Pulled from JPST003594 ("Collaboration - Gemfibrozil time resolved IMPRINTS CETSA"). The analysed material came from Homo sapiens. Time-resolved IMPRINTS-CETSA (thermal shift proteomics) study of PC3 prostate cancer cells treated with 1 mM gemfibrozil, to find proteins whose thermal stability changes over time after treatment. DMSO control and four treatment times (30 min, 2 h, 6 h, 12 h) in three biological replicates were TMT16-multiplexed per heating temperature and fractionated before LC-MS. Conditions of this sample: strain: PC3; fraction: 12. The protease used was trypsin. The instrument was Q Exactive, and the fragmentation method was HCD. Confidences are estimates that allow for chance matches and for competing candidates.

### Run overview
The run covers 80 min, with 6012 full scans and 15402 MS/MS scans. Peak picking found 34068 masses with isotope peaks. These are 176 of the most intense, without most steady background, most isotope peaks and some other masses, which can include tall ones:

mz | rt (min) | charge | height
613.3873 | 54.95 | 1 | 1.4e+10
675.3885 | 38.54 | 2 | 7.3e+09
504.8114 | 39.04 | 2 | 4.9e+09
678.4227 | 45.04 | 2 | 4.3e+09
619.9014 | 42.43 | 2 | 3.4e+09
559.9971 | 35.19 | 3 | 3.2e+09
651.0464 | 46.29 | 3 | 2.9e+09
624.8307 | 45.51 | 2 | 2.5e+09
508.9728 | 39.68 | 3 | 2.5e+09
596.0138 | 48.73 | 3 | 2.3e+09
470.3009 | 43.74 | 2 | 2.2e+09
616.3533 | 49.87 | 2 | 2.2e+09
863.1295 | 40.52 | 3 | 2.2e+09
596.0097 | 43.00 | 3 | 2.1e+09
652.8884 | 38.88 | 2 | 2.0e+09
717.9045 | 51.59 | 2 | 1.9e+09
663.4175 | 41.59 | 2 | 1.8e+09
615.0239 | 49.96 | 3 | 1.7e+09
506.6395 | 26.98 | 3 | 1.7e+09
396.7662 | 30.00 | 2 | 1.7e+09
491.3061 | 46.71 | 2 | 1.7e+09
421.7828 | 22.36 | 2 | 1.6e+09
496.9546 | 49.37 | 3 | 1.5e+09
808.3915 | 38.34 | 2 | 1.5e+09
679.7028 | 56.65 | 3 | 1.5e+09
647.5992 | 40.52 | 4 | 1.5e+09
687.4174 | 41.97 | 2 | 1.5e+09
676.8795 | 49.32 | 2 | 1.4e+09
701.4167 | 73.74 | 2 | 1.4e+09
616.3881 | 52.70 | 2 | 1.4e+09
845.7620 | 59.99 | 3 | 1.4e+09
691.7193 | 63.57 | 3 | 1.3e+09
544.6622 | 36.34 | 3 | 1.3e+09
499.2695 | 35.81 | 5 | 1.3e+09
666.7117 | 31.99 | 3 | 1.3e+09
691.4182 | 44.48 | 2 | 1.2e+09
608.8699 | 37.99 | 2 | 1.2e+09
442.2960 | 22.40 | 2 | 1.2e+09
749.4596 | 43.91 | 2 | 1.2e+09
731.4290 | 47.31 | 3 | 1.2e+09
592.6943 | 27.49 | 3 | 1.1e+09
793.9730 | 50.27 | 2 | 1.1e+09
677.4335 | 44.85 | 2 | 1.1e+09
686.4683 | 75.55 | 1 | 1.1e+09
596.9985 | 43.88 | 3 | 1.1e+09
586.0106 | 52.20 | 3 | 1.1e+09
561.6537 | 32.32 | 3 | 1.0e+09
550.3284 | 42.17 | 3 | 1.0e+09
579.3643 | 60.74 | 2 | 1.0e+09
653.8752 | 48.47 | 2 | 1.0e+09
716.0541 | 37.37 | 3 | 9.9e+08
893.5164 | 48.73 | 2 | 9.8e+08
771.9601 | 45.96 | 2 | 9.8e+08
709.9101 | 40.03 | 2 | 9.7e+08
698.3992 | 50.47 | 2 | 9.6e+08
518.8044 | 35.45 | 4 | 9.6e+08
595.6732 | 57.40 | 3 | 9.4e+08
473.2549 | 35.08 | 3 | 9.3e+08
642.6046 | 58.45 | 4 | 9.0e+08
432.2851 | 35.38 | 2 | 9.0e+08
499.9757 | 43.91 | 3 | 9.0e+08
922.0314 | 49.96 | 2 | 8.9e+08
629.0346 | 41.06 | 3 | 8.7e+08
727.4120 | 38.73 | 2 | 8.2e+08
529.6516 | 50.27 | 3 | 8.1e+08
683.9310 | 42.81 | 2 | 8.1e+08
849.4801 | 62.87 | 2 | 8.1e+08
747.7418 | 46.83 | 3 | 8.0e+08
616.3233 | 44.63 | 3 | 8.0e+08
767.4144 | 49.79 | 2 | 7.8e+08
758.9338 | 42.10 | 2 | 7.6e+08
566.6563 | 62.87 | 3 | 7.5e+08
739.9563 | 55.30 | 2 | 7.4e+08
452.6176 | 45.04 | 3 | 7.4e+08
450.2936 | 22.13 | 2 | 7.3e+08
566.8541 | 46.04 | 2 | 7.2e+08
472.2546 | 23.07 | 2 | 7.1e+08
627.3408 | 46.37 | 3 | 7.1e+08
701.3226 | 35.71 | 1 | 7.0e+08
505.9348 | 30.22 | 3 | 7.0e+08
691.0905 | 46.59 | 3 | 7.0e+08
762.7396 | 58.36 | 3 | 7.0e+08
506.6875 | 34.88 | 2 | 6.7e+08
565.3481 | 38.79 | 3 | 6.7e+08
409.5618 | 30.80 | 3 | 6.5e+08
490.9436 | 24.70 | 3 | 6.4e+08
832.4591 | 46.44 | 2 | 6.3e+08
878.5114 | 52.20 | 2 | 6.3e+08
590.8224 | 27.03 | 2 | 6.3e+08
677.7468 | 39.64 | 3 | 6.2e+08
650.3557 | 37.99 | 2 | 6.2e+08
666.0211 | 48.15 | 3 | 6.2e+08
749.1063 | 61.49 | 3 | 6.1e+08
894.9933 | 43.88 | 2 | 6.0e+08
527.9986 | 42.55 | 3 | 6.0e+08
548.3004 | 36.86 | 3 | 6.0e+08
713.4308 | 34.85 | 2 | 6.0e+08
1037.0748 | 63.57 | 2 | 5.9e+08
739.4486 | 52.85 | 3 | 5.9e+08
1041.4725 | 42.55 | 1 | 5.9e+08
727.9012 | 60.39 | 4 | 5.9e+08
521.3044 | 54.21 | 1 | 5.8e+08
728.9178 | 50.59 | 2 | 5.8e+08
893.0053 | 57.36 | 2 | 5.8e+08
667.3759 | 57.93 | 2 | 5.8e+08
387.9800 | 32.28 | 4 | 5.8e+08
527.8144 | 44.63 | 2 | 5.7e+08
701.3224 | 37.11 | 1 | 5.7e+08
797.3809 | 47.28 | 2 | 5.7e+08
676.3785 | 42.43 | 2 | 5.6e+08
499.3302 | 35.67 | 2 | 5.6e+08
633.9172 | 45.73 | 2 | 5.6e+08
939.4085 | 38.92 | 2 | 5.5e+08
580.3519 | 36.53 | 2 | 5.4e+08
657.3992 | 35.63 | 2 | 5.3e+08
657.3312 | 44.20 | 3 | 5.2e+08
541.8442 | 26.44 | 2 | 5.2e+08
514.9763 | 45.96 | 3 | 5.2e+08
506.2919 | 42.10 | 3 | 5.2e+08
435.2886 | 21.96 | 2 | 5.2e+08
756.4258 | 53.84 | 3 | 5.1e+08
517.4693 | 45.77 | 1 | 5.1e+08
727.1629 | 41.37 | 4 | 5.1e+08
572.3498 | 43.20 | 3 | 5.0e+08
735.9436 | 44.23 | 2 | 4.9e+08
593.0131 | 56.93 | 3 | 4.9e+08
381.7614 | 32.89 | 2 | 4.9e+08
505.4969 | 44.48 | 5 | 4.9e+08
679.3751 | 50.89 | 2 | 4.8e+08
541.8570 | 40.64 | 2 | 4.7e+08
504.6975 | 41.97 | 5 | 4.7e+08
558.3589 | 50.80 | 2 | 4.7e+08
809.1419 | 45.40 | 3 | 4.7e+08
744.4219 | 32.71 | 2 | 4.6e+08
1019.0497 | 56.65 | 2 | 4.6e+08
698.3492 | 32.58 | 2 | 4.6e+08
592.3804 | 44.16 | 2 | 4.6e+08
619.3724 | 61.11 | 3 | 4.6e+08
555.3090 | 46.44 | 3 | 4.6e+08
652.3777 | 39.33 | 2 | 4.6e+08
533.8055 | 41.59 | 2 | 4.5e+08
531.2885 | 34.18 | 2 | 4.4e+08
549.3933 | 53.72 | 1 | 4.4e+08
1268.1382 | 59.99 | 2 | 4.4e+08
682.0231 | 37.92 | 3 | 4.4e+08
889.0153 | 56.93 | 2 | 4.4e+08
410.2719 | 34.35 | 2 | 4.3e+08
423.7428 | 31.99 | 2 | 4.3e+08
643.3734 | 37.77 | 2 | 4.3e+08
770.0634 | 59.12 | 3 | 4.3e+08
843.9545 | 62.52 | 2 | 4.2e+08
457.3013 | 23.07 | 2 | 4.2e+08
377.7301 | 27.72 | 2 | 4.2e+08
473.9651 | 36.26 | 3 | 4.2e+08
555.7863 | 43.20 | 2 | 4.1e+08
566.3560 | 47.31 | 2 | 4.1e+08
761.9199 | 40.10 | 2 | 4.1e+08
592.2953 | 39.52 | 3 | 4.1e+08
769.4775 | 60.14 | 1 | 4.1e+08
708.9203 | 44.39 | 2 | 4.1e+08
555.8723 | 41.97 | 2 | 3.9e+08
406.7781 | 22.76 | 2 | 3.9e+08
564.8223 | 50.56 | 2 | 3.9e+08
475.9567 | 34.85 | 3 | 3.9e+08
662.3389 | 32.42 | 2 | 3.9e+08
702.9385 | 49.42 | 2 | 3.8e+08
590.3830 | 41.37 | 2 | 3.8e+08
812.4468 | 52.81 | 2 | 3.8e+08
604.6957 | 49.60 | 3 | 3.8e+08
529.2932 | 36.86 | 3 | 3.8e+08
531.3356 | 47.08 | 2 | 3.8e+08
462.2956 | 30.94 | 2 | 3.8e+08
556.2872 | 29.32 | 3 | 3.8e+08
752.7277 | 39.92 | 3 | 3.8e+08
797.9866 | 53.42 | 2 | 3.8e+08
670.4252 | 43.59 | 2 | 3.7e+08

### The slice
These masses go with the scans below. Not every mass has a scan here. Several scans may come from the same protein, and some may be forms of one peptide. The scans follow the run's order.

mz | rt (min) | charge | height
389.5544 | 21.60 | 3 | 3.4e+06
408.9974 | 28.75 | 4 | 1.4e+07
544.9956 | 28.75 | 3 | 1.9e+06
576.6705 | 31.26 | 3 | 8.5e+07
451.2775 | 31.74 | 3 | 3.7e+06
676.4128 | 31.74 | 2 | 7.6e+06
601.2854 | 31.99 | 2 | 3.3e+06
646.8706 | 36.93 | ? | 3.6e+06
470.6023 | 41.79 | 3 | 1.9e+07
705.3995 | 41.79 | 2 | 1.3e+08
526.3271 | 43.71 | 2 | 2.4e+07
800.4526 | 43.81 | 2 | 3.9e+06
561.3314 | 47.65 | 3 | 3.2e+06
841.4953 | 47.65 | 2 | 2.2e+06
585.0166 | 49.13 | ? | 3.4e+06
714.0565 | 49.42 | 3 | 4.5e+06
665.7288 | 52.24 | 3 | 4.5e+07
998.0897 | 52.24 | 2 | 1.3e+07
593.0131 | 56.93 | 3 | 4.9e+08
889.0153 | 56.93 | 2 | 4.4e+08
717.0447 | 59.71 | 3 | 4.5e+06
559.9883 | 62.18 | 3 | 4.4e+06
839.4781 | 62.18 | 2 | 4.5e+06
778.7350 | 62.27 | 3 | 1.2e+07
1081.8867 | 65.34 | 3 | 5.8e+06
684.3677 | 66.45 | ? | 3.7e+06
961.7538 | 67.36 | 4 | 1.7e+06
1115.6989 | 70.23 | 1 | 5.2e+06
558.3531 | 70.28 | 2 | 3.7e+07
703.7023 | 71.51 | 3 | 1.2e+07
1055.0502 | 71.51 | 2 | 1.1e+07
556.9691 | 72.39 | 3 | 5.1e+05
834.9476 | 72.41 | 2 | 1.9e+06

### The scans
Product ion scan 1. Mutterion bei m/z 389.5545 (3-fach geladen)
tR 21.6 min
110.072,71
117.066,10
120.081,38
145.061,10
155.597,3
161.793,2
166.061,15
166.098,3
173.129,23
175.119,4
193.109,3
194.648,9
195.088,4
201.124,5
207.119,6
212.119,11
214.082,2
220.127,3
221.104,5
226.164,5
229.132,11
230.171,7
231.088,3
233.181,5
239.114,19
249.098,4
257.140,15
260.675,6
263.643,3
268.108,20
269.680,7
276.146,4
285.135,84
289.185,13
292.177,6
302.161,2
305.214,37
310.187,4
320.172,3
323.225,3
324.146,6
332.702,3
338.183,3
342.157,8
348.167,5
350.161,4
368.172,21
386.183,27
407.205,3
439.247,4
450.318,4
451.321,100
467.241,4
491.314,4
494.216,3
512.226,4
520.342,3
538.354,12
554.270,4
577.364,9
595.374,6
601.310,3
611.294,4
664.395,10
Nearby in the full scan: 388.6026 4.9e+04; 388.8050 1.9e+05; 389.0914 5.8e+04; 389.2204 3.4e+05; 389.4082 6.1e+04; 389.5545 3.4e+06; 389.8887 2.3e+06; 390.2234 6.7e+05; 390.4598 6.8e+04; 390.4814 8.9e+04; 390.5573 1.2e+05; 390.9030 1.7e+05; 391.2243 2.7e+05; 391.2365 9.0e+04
Annotation: {"y1": 451.321, "y1^2": 226.164, "y2": 538.354, "y2^2": 269.680, "y3": 595.374, "b2": 285.135, "b3": 386.183, "y2-H2O": 520.342, "y2-H2O^2": 260.675, "y3-H2O": 577.364, "y3-H2O^2": 289.185, "y4-H2O": 664.395, "y4-H2O^2": 332.702, "b3-H2O": 368.172, "b4-H2O": 467.241, "b5-H2O": 554.270, "b6-H2O": 611.294, "a2": 257.140, "SG-CO internal": 117.066, "SG internal": 145.061, "TV-CO internal": 173.129, "TV internal": 201.124, "HT-H2O internal": 221.104, "HT internal": 239.114, "HTV-H2O internal": 320.172, "HTV internal": 338.183, "H immonium": 110.072, "F immonium": 120.081, "intact tag": 305.214}
Peptide matches:
  FHTVSGSK[TMTpro], good, 95%

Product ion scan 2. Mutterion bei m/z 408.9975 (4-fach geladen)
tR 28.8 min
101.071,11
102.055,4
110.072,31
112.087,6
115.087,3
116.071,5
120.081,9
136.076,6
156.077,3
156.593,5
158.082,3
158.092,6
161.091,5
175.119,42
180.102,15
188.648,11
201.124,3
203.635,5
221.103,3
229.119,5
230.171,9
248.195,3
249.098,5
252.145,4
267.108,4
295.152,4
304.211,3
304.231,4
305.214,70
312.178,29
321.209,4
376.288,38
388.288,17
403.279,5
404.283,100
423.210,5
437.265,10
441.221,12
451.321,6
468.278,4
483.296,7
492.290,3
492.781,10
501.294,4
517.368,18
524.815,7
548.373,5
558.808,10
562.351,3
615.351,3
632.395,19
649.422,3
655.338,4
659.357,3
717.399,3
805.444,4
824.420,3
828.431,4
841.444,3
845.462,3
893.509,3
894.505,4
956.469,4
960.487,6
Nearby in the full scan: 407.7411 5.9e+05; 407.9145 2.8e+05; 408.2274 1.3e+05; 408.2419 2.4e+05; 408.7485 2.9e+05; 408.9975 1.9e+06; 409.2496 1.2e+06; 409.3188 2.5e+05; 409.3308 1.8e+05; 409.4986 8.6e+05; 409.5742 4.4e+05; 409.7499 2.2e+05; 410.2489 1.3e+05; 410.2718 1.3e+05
Annotation: {"y1": 175.119, "y2": 312.178, "y2^2": 156.593, "y3": 441.221, "y4^2": 437.265, "y5^2": 501.294, "y6^2": 558.808, "y7^2": 615.351, "b1": 404.283, "b2": 517.368, "b3": 632.395, "y1-NH3": 158.092, "y2-NH3": 295.152, "y3-H2O": 423.210, "y5-H2O^2": 492.290, "y5-NH3^2": 492.781, "a1": 376.288, "LD-CO internal": 201.124, "LD internal": 229.119, "EH-H2O internal": 249.098, "EH internal": 267.108, "K[TMTpro]E internal": 562.351, "Q immonium": 101.071, "E immonium": 102.055, "H immonium": 110.072, "R-NH3 immonium": 112.087, "intact tag": 305.214}
Peptide matches:
  [TMTpro]-VLDQK[TMTpro]EHR, firm, 99%

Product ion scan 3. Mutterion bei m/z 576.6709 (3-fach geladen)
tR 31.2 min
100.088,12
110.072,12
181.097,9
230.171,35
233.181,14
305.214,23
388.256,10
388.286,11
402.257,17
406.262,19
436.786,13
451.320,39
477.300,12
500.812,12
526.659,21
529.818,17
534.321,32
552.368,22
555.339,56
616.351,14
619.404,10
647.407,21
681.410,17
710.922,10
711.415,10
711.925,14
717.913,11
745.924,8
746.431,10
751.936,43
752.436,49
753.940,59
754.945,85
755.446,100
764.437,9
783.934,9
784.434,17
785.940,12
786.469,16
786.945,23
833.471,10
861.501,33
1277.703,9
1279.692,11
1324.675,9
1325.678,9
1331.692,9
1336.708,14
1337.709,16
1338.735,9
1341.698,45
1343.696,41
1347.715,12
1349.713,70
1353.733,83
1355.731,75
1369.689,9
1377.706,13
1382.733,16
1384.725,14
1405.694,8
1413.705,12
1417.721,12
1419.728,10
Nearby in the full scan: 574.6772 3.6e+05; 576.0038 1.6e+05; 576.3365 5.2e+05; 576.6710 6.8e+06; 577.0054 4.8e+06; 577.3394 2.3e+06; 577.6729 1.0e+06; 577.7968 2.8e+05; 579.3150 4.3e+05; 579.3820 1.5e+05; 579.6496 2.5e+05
Annotation: {"y1": 451.320, "y2": 552.368, "y3": 681.410, "b1": 406.262, "b2": 477.300, "b3": 534.321, "b4": 647.407, "b5^2": 402.257, "y5-CH4SO": 861.501, "precursor-CH4SO^3": 555.339, "intact tag": 305.214}
Peptide matches:
  [TMTpro]-TAGLRPM[Oxidation]ETK[TMTpro], good, 90%

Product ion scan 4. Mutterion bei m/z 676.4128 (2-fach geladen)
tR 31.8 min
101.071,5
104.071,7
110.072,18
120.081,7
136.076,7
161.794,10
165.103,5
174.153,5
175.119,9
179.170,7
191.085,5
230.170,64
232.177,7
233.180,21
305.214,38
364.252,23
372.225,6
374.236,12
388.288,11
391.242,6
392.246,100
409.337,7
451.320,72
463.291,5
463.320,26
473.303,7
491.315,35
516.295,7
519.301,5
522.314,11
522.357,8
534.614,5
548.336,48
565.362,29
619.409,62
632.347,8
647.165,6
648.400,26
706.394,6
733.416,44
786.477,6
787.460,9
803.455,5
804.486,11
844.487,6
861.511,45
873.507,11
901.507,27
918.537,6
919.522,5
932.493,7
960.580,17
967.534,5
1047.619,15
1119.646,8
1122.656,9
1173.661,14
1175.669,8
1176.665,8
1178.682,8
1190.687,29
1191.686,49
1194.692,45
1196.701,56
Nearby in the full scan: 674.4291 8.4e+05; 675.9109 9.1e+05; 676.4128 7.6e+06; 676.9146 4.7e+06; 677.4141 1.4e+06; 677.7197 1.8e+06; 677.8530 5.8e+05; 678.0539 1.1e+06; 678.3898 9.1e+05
Annotation: {"y1": 451.320, "y2": 522.357, "y3": 619.409, "y5": 804.486, "y6": 861.511, "y7": 960.580, "b1": 392.246, "b2": 491.315, "b3": 548.336, "b5": 733.416, "b7": 901.507, "y5-NH3": 787.460, "y6-NH3": 844.487, "b2-H2O": 473.303, "a1": 364.252, "a2": 463.320, "a7": 873.507, "Q immonium": 101.071, "intact tag": 305.214}
Peptide matches:
  [TMTpro]-SVGQGPAK[TMTpro], firm, 99%

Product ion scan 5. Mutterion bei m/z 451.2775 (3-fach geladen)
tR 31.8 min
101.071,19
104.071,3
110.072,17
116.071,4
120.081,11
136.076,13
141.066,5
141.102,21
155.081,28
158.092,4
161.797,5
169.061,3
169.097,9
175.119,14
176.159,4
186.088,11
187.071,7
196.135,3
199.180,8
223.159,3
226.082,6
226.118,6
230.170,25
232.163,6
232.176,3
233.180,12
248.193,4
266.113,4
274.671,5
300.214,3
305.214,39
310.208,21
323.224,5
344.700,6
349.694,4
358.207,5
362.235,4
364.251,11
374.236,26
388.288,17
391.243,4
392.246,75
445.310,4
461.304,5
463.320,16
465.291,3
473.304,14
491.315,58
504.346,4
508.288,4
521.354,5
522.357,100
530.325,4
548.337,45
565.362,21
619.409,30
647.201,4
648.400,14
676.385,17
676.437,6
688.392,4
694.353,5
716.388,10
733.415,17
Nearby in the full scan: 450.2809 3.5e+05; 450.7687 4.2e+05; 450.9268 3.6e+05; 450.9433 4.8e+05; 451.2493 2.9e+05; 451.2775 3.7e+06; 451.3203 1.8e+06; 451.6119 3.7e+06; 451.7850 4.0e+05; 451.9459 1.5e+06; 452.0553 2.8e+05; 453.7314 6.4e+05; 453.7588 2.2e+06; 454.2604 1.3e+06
The same neutral mass as scan 4, in a different charge state and at about the same time. Shared peaks include scan 4's b1, b2, b3, b5, y2 and y3.
Annotation: {"y2": 522.357, "y3": 619.409, "y3^2": 310.208, "y4": 676.437, "b1": 392.246, "b2": 491.315, "b3": 548.337, "b5": 733.415, "y2-H2O": 504.346, "b2-H2O": 473.304, "b3-H2O": 530.325, "b5-NH3": 716.388, "a1": 364.251, "a2": 463.320, "PA-CO internal": 141.102, "GP internal": 155.081, "GQ-CO internal": 158.092, "PA internal": 169.097, "GQ internal": 186.088, "GPA internal": 226.118, "Q immonium": 101.071, "intact tag": 305.214}
Peptide matches:
  [TMTpro]-SVGQGPAK[TMTpro], firm, 99%

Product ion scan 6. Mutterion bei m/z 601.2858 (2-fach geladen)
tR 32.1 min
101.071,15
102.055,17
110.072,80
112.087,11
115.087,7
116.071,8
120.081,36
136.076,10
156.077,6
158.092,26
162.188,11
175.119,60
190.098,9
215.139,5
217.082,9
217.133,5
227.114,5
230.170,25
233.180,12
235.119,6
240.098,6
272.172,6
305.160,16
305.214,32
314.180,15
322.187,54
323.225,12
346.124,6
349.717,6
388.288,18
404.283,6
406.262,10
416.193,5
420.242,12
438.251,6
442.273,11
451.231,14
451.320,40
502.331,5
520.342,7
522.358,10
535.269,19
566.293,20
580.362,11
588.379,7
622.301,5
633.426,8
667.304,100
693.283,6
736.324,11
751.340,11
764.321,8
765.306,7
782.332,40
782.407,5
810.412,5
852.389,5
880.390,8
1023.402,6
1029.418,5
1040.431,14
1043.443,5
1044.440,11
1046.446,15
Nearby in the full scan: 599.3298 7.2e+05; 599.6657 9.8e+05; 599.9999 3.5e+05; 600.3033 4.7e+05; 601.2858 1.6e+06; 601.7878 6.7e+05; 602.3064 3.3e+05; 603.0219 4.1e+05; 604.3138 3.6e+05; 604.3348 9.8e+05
Annotation: {"y1": 175.119, "y2": 322.187, "y3": 451.231, "y5": 667.304, "y6": 782.332, "b1": 420.242, "b2": 535.269, "b3": 622.301, "b4": 751.340, "b5": 880.390, "y1-NH3": 158.092, "y2-NH3": 305.160, "y6-H2O": 764.321, "y6-NH3": 765.306, "a5": 852.389, "SE internal": 217.082, "SEE internal": 346.124, "E immonium": 102.055, "R-NH3 immonium": 112.087, "F immonium": 120.081, "intact tag": 305.214}
Peptide matches:
  [TMTpro]-DN[Deamidated]SEEFR, firm, 99%

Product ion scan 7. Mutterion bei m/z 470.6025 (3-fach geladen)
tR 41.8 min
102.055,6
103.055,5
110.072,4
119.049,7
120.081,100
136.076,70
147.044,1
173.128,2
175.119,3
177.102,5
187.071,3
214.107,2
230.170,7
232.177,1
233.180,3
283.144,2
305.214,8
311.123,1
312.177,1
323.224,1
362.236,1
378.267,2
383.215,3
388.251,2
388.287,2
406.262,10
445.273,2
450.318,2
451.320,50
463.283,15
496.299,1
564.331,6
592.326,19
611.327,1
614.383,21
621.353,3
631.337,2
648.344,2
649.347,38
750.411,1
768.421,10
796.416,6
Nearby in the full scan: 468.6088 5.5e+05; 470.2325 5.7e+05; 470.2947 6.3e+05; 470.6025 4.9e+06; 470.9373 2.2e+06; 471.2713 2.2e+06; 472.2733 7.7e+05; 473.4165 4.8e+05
Annotation: {"y1": 451.320, "y2": 614.383, "b1": 406.262, "b2": 463.283, "b3": 592.326, "b4": 649.347, "b5": 796.416, "b2-H2O": 445.273, "b4-H2O": 631.337, "a1": 378.267, "a3": 564.331, "a4": 621.353, "a5": 768.421, "GE internal": 187.071, "E immonium": 102.055, "F immonium": 120.081, "Y immonium": 136.076, "intact tag": 305.214}
Peptide matches:
  [TMTpro]-TGEGFYK[TMTpro], firm, 99%

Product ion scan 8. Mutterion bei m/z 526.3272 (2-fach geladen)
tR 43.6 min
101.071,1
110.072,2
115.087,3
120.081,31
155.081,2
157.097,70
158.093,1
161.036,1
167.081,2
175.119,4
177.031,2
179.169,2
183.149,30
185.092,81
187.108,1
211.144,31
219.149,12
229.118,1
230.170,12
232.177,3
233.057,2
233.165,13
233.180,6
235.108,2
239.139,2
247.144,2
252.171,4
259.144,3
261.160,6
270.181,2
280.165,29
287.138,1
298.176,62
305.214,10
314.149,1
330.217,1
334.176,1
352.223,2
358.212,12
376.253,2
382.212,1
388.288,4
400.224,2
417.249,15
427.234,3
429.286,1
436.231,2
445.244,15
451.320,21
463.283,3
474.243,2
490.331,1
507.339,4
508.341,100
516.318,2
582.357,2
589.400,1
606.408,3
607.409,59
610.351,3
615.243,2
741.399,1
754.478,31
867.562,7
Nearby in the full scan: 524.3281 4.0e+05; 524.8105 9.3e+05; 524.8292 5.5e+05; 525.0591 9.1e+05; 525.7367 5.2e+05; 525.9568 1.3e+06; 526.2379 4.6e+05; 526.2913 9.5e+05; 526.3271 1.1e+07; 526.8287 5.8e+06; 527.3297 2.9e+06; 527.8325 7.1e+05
Annotation: {"y1": 451.320, "y2": 508.341, "y3": 607.409, "y4": 754.478, "y5": 867.562, "b2": 185.092, "b3": 298.176, "b4": 445.244, "y2-H2O": 490.331, "y3-H2O": 589.400, "b2-H2O": 167.081, "b3-H2O": 280.165, "b4-H2O": 427.234, "a2": 157.097, "a3": 270.181, "a4": 417.249, "PL-CO internal": 183.149, "PL internal": 211.144, "FV-CO internal": 219.149, "LF-CO internal": 233.165, "FV internal": 247.144, "LF internal": 261.160, "PLF internal": 358.212, "F immonium": 120.081, "intact tag": 305.214}
Peptide matches:
  SPLFVGK[TMTpro], firm, 98%

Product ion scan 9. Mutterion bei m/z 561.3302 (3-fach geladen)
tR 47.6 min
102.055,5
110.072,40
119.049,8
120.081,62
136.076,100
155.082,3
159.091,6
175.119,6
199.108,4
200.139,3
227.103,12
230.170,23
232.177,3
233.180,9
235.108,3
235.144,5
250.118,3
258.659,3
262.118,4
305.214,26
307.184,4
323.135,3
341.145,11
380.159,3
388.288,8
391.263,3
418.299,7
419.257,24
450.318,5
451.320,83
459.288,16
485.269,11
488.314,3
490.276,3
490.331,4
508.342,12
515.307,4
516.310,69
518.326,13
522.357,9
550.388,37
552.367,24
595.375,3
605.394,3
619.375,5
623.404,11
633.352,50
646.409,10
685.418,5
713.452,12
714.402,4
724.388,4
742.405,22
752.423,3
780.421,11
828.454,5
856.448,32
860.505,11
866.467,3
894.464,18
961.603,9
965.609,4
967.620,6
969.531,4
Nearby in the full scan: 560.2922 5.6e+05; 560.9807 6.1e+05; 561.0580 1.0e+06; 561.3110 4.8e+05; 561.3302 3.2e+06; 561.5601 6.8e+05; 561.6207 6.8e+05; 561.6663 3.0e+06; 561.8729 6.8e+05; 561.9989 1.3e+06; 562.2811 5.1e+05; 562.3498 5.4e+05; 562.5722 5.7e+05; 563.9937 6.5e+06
Annotation: {"y1": 451.320, "y2": 550.388, "y3": 713.452, "b2": 459.288, "b3": 516.310, "b5": 742.405, "b6": 856.448, "b7": 969.531, "b5-H2O": 724.388, "a3": 488.314, "a6": 828.454, "GP internal": 155.082, "PE-CO internal": 199.108, "PE internal": 227.103, "PEN-H2O internal": 323.135, "PEN internal": 341.145, "E immonium": 102.055, "Y immonium": 136.076, "intact tag": 305.214}
Peptide matches:
  [TMTpro]-PGGPENLYVK[TMTpro], firm, 99%

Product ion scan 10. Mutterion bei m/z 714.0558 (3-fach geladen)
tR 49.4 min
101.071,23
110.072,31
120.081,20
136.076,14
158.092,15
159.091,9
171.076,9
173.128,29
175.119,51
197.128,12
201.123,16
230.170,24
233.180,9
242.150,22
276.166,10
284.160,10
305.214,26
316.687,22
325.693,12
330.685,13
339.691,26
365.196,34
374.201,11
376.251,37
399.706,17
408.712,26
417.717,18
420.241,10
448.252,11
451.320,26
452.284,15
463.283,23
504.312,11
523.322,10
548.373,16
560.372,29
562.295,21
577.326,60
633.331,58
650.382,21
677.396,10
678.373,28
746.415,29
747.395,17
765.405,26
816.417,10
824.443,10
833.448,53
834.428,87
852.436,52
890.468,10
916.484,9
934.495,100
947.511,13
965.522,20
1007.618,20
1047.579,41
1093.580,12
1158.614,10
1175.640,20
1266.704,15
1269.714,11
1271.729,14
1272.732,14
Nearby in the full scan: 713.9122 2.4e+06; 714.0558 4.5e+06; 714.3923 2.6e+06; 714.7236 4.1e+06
Annotation: {"y1": 175.119, "y2": 276.166, "y4": 448.252, "y5": 562.295, "y6": 633.331, "y7": 746.415, "y8": 833.448, "y9": 934.495, "y10": 1047.579, "y11": 1175.640, "b1": 376.251, "b2": 463.283, "b3": 577.326, "b4": 678.373, "b5": 765.405, "b6": 852.436, "b7": 965.522, "b8": 1093.580, "y1-NH3": 158.092, "y7-NH3^2": 365.196, "y8-NH3": 816.417, "y8-NH3^2": 408.712, "y9-H2O": 916.484, "y11-NH3": 1158.614, "b5-H2O": 747.395, "b6-H2O": 834.428, "b7-H2O": 947.511, "a4": 650.382, "a6": 824.443, "SL-CO internal": 173.128, "SL internal": 201.123, "LQ internal": 242.150, "Q immonium": 101.071, "intact tag": 305.214}
Peptide matches:
  [TMTpro]-ASNTSSLQITSIANATTR, firm, 99%

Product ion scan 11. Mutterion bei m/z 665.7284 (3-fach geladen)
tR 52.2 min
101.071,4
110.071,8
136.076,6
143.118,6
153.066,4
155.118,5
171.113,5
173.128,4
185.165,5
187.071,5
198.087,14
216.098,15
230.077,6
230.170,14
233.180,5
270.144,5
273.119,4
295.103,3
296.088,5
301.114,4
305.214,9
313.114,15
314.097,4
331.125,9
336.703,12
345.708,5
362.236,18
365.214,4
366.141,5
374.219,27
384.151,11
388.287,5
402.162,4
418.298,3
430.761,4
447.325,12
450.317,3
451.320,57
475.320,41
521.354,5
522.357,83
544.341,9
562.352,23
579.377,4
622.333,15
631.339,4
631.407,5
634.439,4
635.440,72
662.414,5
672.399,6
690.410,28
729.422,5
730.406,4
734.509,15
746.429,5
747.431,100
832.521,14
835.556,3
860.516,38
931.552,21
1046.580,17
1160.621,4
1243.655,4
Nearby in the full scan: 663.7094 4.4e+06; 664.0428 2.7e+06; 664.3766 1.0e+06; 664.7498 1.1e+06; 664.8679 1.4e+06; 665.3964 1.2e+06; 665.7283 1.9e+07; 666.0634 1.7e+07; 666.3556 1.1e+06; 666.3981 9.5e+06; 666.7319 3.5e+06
Annotation: {"y1": 451.320, "y2": 522.357, "y3": 635.440, "y4": 734.509, "y5": 835.556, "b1": 362.236, "b2": 475.320, "b3": 562.352, "b4": 690.410, "b5": 747.431, "b6": 860.516, "b7": 931.552, "b8": 1046.580, "b9": 1160.621, "b3-H2O": 544.341, "b4-H2O": 672.399, "b5-H2O": 729.422, "b5-NH3": 730.406, "b10-H2O": 1243.655, "a2": 447.325, "a4": 662.414, "a6": 832.521, "GL-CO internal": 143.118, "GL internal": 171.113, "AD internal": 187.071, "SQ-H2O internal": 198.087, "SQ internal": 216.098, "DN internal": 230.077, "SQG internal": 273.119, "ADN internal": 301.114, "DNT-H2O internal": 313.114, "DNT internal": 331.125, "ADNT internal": 402.162, "Q immonium": 101.071, "intact tag": 305.214}
Peptide matches:
  [TMTpro]-GISQGLADNTVIAK[TMTpro], firm, 99%

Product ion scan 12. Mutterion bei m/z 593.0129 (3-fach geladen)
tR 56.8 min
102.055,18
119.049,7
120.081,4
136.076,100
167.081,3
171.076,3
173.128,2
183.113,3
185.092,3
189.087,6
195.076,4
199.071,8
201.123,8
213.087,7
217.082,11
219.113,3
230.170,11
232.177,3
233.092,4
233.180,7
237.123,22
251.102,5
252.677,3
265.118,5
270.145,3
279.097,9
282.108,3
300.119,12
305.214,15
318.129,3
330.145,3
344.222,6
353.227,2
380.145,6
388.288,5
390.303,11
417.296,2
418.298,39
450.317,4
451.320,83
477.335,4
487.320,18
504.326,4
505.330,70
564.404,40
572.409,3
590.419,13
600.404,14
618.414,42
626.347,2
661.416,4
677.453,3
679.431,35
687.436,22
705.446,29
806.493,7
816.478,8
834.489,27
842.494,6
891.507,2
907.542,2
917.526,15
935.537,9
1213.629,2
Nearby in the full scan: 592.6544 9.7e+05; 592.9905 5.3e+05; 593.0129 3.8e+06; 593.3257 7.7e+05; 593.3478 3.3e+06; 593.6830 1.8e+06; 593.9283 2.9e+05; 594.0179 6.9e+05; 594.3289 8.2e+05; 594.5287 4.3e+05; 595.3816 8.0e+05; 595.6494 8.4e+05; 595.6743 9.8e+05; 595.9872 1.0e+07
Annotation: {"y1": 451.320, "y2": 564.404, "y3": 679.431, "y4": 842.494, "b1": 418.298, "b2": 505.330, "b3": 618.414, "b4": 705.446, "b5": 834.489, "b6": 935.537, "b8": 1213.629, "y3-H2O": 661.416, "b2-H2O": 487.320, "b3-H2O": 600.404, "b4-H2O": 687.436, "b5-H2O": 816.478, "b6-H2O": 917.526, "a1": 390.303, "a2": 477.335, "a3": 590.419, "a4": 677.453, "a5": 806.493, "a6": 907.542, "SI-CO internal": 173.128, "SI-H2O internal": 183.113, "SE-CO internal": 189.087, "SE-H2O internal": 199.071, "SI internal": 201.123, "SE internal": 217.082, "TY-CO internal": 237.123, "YD-CO internal": 251.102, "TY internal": 265.118, "YD internal": 279.097, "SET-H2O internal": 300.119, "SET internal": 318.129, "TYD internal": 380.145, "E immonium": 102.055, "Y immonium": 136.076, "intact tag": 305.214}
Peptide matches:
  [TMTpro]-LSISETYDLK[TMTpro], firm, 99%

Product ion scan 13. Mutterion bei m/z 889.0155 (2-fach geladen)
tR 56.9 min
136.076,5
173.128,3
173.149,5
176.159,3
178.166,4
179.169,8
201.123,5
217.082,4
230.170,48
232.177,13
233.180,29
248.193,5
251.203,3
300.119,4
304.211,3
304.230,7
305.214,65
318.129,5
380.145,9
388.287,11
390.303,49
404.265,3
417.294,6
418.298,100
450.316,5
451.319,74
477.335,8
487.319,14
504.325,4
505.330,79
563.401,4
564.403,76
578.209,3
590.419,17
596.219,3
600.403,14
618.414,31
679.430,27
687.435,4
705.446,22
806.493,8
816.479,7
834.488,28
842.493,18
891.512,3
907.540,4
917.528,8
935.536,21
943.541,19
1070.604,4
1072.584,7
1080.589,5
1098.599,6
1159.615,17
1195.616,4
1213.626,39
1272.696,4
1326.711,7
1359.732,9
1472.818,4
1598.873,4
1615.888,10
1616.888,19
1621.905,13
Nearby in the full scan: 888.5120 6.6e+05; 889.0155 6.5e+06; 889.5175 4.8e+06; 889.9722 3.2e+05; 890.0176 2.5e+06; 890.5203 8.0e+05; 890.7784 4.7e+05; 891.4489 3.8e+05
The same neutral mass as scan 12, at another charge and at about the same time. Recurring here: that scan's b4, b5, b6, b8, y1, y2, y3 and y4.
Annotation: {"y1": 451.319, "y2": 564.403, "y3": 679.430, "y4": 842.493, "y5": 943.541, "y6": 1072.584, "y7": 1159.615, "y8": 1272.696, "y9": 1359.732, "b1": 418.298, "b2": 505.330, "b3": 618.414, "b4": 705.446, "b5": 834.488, "b6": 935.536, "b7": 1098.599, "b8": 1213.626, "b9": 1326.711, "b2-H2O": 487.319, "b3-H2O": 600.403, "b4-H2O": 687.435, "b5-H2O": 816.479, "b6-H2O": 917.528, "b7-H2O": 1080.589, "b8-H2O": 1195.616, "a1": 390.303, "a2": 477.335, "a3": 590.419, "a5": 806.493, "a6": 907.540, "a7": 1070.604, "SI-CO internal": 173.128, "SI internal": 201.123, "SE internal": 217.082, "SET-H2O internal": 300.119, "SET internal": 318.129, "TYD internal": 380.145, "Y immonium": 136.076, "intact tag": 305.214}
Peptide matches:
  [TMTpro]-LSISETYDLK[TMTpro], firm, 99%

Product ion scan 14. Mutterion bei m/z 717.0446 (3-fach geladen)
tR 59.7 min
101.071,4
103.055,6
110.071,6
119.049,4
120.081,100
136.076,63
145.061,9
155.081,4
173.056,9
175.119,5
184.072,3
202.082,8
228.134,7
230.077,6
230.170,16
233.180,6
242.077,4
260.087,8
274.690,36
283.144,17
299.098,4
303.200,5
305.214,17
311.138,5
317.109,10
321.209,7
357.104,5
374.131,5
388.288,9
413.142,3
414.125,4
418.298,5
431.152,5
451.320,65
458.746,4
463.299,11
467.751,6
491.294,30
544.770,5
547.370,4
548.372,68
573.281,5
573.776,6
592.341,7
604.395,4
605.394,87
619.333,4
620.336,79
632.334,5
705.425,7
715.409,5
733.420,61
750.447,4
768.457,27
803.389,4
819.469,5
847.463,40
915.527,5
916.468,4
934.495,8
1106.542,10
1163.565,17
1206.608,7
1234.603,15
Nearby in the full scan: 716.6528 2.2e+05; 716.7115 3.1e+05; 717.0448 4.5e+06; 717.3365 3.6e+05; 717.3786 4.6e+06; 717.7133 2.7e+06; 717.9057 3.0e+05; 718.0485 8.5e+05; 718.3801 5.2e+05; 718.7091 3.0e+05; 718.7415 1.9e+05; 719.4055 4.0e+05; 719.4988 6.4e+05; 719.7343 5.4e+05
Annotation: {"y1": 451.320, "y2": 548.372, "y2^2": 274.690, "y3": 605.394, "y3^2": 303.200, "y4": 768.457, "y5": 915.527, "b1": 491.294, "b2": 620.336, "b3": 733.420, "b4": 847.463, "b5": 934.495, "b7": 1106.542, "b8": 1163.565, "b9": 1234.603, "y4-H2O": 750.447, "b3-H2O": 715.409, "a1": 463.299, "a2": 592.341, "a3": 705.425, "a4": 819.469, "a9": 1206.608, "SG internal": 145.061, "GP internal": 155.081, "GD internal": 173.056, "NS-H2O internal": 184.072, "NS internal": 202.082, "LN internal": 228.134, "GDG internal": 230.077, "SGD-H2O internal": 242.077, "SGD internal": 260.087, "FY-CO internal": 283.144, "FY internal": 311.138, "SGDG internal": 317.109, "NSGD internal": 374.131, "F immonium": 120.081, "Y immonium": 136.076, "intact tag": 305.214}
Peptide matches:
  [TMTpro]-WELNSGDGAFYGPK[TMTpro], firm, 99%

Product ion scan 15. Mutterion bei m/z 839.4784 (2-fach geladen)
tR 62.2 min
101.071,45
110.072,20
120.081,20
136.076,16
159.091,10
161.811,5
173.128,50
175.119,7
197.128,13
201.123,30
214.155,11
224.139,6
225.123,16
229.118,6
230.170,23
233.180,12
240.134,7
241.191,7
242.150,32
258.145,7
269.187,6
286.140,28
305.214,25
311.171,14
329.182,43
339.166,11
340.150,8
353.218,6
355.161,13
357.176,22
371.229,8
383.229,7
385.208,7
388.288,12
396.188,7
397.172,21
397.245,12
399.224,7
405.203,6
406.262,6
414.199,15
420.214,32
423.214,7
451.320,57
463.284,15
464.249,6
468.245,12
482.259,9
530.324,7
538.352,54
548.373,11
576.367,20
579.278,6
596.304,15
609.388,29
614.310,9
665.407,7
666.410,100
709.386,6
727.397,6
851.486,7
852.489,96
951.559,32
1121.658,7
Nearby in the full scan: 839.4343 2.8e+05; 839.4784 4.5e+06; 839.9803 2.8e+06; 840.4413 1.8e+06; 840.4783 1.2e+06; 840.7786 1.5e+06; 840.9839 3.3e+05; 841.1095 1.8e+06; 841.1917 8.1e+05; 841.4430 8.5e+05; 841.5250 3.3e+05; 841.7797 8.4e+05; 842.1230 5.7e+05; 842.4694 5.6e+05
Annotation: {"y1": 451.320, "y2": 538.352, "y3": 609.388, "y4": 666.410, "y5": 852.489, "y6": 951.559, "y8": 1121.658, "b2": 201.123, "b3": 329.182, "b6": 614.310, "b7": 727.397, "b3-H2O": 311.171, "b6-H2O": 596.304, "b7-H2O": 709.386, "a2": 173.128, "IQ-CO internal": 214.155, "LD internal": 229.118, "IQ internal": 242.150, "LDG internal": 286.140, "QLD internal": 357.176, "DGLV internal": 385.208, "LDGL internal": 399.224, "QLDG internal": 414.199, "Q immonium": 101.071, "W immonium": 159.091, "intact tag": 305.214}
Peptide matches:
  SIQLDGLVWGASK[TMTpro], firm, 99%

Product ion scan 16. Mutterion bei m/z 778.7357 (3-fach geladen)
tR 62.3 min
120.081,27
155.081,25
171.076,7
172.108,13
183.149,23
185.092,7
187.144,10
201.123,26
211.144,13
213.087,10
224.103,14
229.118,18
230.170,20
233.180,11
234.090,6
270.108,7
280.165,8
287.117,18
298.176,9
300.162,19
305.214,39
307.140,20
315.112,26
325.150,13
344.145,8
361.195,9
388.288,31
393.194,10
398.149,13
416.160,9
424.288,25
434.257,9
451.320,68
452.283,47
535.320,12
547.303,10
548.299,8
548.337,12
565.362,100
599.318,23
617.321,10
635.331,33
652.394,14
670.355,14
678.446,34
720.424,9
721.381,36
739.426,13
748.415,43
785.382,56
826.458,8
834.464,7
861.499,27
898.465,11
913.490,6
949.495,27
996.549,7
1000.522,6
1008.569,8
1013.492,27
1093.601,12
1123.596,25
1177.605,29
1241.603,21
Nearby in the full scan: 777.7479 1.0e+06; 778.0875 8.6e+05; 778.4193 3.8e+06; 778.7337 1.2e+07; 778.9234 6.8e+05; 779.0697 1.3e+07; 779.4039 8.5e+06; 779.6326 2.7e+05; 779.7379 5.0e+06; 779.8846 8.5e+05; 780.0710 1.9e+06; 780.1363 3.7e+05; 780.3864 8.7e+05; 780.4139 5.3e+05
Annotation: {"y1": 451.320, "y2": 565.362, "y3": 678.446, "y6": 996.549, "y7": 1093.601, "y7^2": 547.303, "b1": 452.283, "b2": 599.318, "b3": 670.355, "b4": 785.382, "b5": 898.465, "b6": 1013.492, "b8": 1241.603, "y2-NH3": 548.337, "b2-CH4SO": 535.320, "b4-CH4SO": 721.381, "b5-CH4SO": 834.464, "b6-CH4SO": 949.495, "b8-CH4SO": 1177.605, "a1": 424.288, "DPG internal": 270.108, "PGC[Carbamidomethyl] internal": 315.112, "DID internal": 344.145, "PGC[Carbamidomethyl]T internal": 416.160, "F immonium": 120.081, "intact tag": 305.214}
Peptide matches:
  [TMTpro]-FM[Oxidation]ADIDLDPGC[Carbamidomethyl]TLNK[TMTpro], firm, 99%

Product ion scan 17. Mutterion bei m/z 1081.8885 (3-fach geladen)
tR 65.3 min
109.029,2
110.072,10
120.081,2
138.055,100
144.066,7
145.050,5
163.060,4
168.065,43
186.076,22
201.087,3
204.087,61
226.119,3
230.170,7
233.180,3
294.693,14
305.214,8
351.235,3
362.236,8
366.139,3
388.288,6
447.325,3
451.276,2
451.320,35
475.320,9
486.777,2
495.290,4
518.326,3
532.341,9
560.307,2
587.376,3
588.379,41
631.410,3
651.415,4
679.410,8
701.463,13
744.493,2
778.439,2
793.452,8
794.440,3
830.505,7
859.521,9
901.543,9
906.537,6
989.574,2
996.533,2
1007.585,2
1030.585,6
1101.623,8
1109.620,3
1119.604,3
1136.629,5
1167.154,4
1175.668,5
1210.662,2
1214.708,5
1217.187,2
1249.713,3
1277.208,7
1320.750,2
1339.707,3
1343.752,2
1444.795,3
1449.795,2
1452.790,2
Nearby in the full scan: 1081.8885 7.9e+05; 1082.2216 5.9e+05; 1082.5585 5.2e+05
Annotation: {"y1": 451.320, "y2": 588.379, "y2^2": 294.693, "y3": 701.463, "y3^2": 351.235, "y4": 830.505, "y5": 901.543, "y5^2": 451.276, "y6": 1030.585, "y7": 1101.623, "y8": 1214.708, "y9": 1343.752, "y10": 1444.795, "b1": 362.236, "b2": 475.320, "b3": 532.341, "b4": 679.410, "b5": 793.452, "b6": 906.537, "b7": 1007.585, "b8": 1136.629, "b9": 1249.713, "b10": 1320.750, "b11": 1449.795, "b7-H2O": 989.574, "b8-NH3": 1119.604, "a2": 447.325, "a4": 651.415, "ox HexNAc fragment": 138.055, "ox HexNAc fragment": 144.066, "ox HexNAc-2H2O": 168.065, "ox HexNAc-H2O": 186.076, "ox HexNAc": 204.087, "ox HexHexNAc": 366.139, "Y0^2": 1175.668, "Y1^2": 1277.208, "AE internal": 201.087, "H immonium": 110.072, "F immonium": 120.081, "intact tag": 305.214}
Peptide matches:
  [TMTpro]-GLGFN[Glycan:HexNAc2Hex3]LTELAEAEIHK[TMTpro] selected as M+1, good, 90%

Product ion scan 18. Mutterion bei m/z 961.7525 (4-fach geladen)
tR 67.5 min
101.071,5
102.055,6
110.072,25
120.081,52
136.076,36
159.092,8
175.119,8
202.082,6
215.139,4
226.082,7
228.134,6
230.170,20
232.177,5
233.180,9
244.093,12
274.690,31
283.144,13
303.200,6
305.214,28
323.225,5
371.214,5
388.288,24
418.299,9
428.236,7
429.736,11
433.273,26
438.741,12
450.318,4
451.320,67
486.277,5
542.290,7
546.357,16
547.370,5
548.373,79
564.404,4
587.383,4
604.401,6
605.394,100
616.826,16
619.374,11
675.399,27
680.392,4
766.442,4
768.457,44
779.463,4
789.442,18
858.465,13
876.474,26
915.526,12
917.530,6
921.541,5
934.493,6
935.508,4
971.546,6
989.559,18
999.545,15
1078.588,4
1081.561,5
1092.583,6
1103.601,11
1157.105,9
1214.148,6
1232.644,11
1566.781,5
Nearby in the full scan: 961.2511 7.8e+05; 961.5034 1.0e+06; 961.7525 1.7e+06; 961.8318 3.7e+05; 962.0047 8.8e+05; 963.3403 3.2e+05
Annotation: {"y1": 451.320, "y2": 548.373, "y2^2": 274.690, "y3": 605.394, "y3^2": 303.200, "y4": 768.457, "y5": 915.526, "b1": 433.273, "b2": 546.357, "b3": 675.399, "b4": 789.442, "b5": 876.474, "b6": 989.559, "b7": 1103.601, "b8": 1232.644, "b12^2": 999.545, "b13^2": 1092.583, "b14^2": 1157.105, "y3-H2O": 587.383, "b5-H2O": 858.465, "b6-H2O": 971.546, "NS internal": 202.082, "EN-H2O internal": 226.082, "LN internal": 228.134, "EN internal": 244.093, "GEK[TMTpro] internal": 619.374, "FGEK[TMTpro] internal": 766.442, "Q immonium": 101.071, "E immonium": 102.055, "F immonium": 120.081, "Y immonium": 136.076, "W immonium": 159.092, "intact tag": 305.214}
Peptide matches:
  [TMTpro]-QLENSLNEFGEK[TMTpro]WELNSGDGAFYGPK[TMTpro] selected as M+2, firm, 98%

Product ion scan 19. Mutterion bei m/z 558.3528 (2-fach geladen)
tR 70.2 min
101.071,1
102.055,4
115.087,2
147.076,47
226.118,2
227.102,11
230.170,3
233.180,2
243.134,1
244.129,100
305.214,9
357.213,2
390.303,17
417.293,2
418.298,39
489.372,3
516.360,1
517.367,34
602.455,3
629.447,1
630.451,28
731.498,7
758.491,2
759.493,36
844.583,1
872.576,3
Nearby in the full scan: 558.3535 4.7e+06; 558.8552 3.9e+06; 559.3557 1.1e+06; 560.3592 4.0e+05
Annotation: {"y1": 147.076, "y2": 244.129, "y3": 357.213, "b1": 418.298, "b2": 517.367, "b3": 630.451, "b4": 759.493, "b5": 872.576, "y2-H2O": 226.118, "y2-NH3": 227.102, "a1": 390.303, "a2": 489.372, "a3": 602.455, "a4": 731.498, "a5": 844.583, "LE internal": 243.134, "Q immonium": 101.071, "E immonium": 102.055, "intact tag": 305.214}
Peptide matches:
  [TMTpro]-IVLELPQ, firm, 99%

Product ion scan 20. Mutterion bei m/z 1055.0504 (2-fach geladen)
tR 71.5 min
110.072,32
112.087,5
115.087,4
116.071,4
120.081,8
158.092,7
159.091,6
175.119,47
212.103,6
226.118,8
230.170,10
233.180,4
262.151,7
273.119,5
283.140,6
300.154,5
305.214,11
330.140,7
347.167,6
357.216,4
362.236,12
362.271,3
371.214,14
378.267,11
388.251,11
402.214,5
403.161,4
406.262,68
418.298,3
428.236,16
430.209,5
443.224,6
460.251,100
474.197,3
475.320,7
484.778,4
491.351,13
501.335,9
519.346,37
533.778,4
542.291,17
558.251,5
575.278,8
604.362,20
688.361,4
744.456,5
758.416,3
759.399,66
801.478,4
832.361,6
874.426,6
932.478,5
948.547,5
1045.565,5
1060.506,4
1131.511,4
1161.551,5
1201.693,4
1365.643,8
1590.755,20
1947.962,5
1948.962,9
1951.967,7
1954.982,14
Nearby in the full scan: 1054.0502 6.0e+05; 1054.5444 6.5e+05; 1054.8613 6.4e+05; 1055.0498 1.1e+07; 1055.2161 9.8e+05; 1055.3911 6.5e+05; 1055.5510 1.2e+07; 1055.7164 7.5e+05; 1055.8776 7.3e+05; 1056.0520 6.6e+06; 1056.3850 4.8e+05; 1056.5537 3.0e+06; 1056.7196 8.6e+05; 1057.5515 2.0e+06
Annotation: {"y1": 175.119, "y3": 347.167, "y4": 460.251, "y5": 575.278, "y6": 688.361, "y7": 759.399, "y8": 874.426, "y9": 1060.506, "y10": 1161.551, "y12": 1365.643, "y14": 1590.755, "b1": 406.262, "b2": 519.346, "b4": 744.456, "b5": 801.478, "b6": 948.547, "y1-NH3": 158.092, "y2-NH3": 273.119, "y3-NH3": 330.140, "y4-NH3": 443.224, "y5-NH3": 558.251, "b2-H2O": 501.335, "a1": 378.267, "a2": 491.351, "PQ internal": 226.118, "PQG internal": 283.140, "DAL internal": 300.154, "TWD internal": 403.161, "PQGF internal": 430.209, "TWDA internal": 474.197, "R-NH3 immonium": 112.087, "F immonium": 120.081, "W immonium": 159.091, "intact tag": 305.214}
Peptide matches:
  [TMTpro]-TLPQGFTWDALDLGDR, firm, 99%

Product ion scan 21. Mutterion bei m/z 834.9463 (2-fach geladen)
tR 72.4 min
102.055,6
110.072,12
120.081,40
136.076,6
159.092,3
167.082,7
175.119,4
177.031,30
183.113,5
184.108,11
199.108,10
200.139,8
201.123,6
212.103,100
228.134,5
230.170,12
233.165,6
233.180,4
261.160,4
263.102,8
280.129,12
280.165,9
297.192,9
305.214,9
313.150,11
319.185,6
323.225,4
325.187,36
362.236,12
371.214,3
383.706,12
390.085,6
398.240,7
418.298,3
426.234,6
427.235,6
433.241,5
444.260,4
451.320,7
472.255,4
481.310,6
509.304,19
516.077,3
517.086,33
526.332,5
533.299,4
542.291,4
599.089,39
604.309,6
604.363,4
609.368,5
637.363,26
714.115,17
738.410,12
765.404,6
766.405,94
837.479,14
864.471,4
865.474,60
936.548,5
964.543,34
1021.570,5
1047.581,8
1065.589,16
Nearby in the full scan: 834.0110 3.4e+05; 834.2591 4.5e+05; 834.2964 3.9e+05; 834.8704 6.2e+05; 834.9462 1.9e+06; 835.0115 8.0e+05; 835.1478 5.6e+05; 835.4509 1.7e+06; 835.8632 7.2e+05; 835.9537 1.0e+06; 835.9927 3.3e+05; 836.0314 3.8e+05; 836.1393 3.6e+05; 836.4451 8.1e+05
Annotation: {"y2": 280.129, "y5": 604.309, "b1": 362.236, "b2": 509.304, "b3": 637.363, "b4": 766.405, "b5": 865.474, "b6": 964.543, "b7": 1065.589, "y2-NH3": 263.102, "b7-H2O": 1047.581, "a2": 481.310, "a3": 609.368, "a4": 738.410, "a5": 837.479, "a6": 936.548, "TPN internal": 313.150, "PNI internal": 325.187, "TPNI internal": 426.234, "PNIF internal": 472.255, "E immonium": 102.055, "F immonium": 120.081, "intact tag": 305.214}
Peptide matches:
  [TMTpro]-GFQEVVTPNIFN, firm, 99%

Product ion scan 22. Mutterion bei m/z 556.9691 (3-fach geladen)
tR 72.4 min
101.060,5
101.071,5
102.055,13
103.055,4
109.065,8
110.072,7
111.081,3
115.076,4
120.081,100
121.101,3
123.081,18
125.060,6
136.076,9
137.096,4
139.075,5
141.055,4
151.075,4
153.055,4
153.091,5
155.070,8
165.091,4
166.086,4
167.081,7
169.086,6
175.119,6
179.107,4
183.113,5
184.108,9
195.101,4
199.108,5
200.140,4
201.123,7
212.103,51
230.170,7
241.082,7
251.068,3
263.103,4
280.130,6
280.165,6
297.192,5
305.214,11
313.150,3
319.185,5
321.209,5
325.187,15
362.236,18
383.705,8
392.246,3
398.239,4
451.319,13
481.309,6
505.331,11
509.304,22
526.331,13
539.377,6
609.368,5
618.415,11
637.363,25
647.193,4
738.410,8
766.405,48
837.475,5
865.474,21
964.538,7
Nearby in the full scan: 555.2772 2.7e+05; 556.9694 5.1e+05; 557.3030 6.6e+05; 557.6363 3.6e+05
The same neutral mass as scan 21, in a different charge state and at about the same time. Recurring here: scan 21's b1, b2, b3, b4, b5, b6 and y2.
Annotation: {"y2": 280.130, "b1": 362.236, "b2": 509.304, "b3": 637.363, "b4": 766.405, "b5": 865.474, "b6": 964.538, "y2-NH3": 263.103, "a2": 481.309, "a3": 609.368, "a4": 738.410, "a5": 837.475, "VT-H2O internal": 183.113, "PN-CO internal": 184.108, "TP internal": 199.108, "VT internal": 201.123, "PN internal": 212.103, "TPN internal": 313.150, "PNI internal": 325.187, "Q immonium": 101.071, "E immonium": 102.055, "F immonium": 120.081, "intact tag": 305.214}
Peptide matches:
  [TMTpro]-GFQEVVTPNIFN, firm, 99%

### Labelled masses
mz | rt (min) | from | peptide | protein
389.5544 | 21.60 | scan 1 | FHTVSGSK[TMTpro] | HNRNPAB
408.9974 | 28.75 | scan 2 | [TMTpro]-VLDQK[TMTpro]EHR | HNRNPAB
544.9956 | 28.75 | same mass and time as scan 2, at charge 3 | [TMTpro]-VLDQK[TMTpro]EHR | HNRNPAB
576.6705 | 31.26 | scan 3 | [TMTpro]-TAGLRPM[Oxidation]ETK[TMTpro] | NMT1
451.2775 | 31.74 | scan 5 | [TMTpro]-SVGQGPAK[TMTpro] | NMT1
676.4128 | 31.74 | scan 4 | [TMTpro]-SVGQGPAK[TMTpro] | NMT1
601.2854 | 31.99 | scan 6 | [TMTpro]-DN[Deamidated]SEEFR | ATXN2L
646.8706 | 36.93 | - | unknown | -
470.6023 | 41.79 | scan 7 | [TMTpro]-TGEGFYK[TMTpro] | HADH
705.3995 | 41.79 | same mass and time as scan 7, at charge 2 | [TMTpro]-TGEGFYK[TMTpro] | HADH
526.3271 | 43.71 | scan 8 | SPLFVGK[TMTpro] | SERPINA1 of Bos taurus, a contaminant
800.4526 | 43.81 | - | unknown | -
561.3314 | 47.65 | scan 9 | [TMTpro]-PGGPENLYVK[TMTpro] | TP53I3
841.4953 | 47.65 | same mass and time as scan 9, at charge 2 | [TMTpro]-PGGPENLYVK[TMTpro] | TP53I3
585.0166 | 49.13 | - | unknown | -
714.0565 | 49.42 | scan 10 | [TMTpro]-ASNTSSLQITSIANATTR | HADH
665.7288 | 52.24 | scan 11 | [TMTpro]-GISQGLADNTVIAK[TMTpro] | TARS1
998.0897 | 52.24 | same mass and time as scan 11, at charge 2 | [TMTpro]-GISQGLADNTVIAK[TMTpro] | TARS1
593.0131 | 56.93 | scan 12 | [TMTpro]-LSISETYDLK[TMTpro] | SERPINA1 of Bos taurus, a contaminant
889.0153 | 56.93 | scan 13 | [TMTpro]-LSISETYDLK[TMTpro] | SERPINA1 of Bos taurus, a contaminant
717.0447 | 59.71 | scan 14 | [TMTpro]-WELNSGDGAFYGPK[TMTpro] | TARS1
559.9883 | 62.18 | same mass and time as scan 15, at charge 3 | SIQLDGLVWGASK[TMTpro] | EEF1D
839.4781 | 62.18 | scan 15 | SIQLDGLVWGASK[TMTpro] | EEF1D
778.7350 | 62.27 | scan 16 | [TMTpro]-FM[Oxidation]ADIDLDPGC[Carbamidomethyl]TLNK[TMTpro] | TARS1
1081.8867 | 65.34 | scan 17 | [TMTpro]-GLGFN[Glycan:HexNAc2Hex3]LTELAEAEIHK[TMTpro] selected as M+1 | SERPINA1 of Bos taurus, a contaminant
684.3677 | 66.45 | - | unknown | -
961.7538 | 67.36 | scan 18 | [TMTpro]-QLENSLNEFGEK[TMTpro]WELNSGDGAFYGPK[TMTpro] selected as M+2 | TARS1
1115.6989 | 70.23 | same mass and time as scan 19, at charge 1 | [TMTpro]-IVLELPQ | TP53I3
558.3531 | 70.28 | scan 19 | [TMTpro]-IVLELPQ | TP53I3
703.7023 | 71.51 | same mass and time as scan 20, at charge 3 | [TMTpro]-TLPQGFTWDALDLGDR | NMT1
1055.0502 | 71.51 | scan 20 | [TMTpro]-TLPQGFTWDALDLGDR | NMT1
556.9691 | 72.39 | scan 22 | [TMTpro]-GFQEVVTPNIFN | TARS1
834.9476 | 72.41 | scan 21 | [TMTpro]-GFQEVVTPNIFN | TARS1

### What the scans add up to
- Scans 1 and 2: 2 peptides of Heterogeneous nuclear ribonucleoprotein A/B (HNRNPAB, Q99729). These scans cover residues 126-133 and 216-223 of its 332 residues.
- Scans 3, 4, 5 and 20: 3 peptides of Glycylpeptide N-tetradecanoyltransferase 1 (NMT1, P30419). These scans cover residues 100-107, 151-166 and 335-344 of its 496 residues.
- Scans 7 and 10: 2 peptides of Hydroxyacyl-coenzyme A dehydrogenase, mitochondrial (HADH, Q16836). These scans cover residues 145-162 and 306-312 of its 314 residues.
- Scans 8, 12, 13 and 17: 3 peptides of Alpha-1-antiproteinase (SERPINA1, P34955, Bos taurus), a common contaminant. These scans cover residues 101-116, 313-322 and 403-409 of its 416 residues.
- Scans 9 and 19: 2 peptides of Quinone oxidoreductase PIG3 (TP53I3, Q53FA7). These scans cover residues 9-18 and 326-332 of its 332 residues.
- Scans 11, 14, 16, 18, 21 and 22: 5 peptides of Threonine--tRNA ligase 1, cytoplasmic (TARS1, P26639). These scans cover residues 108-121, 368-379, 518-543 and 646-660 of its 723 residues.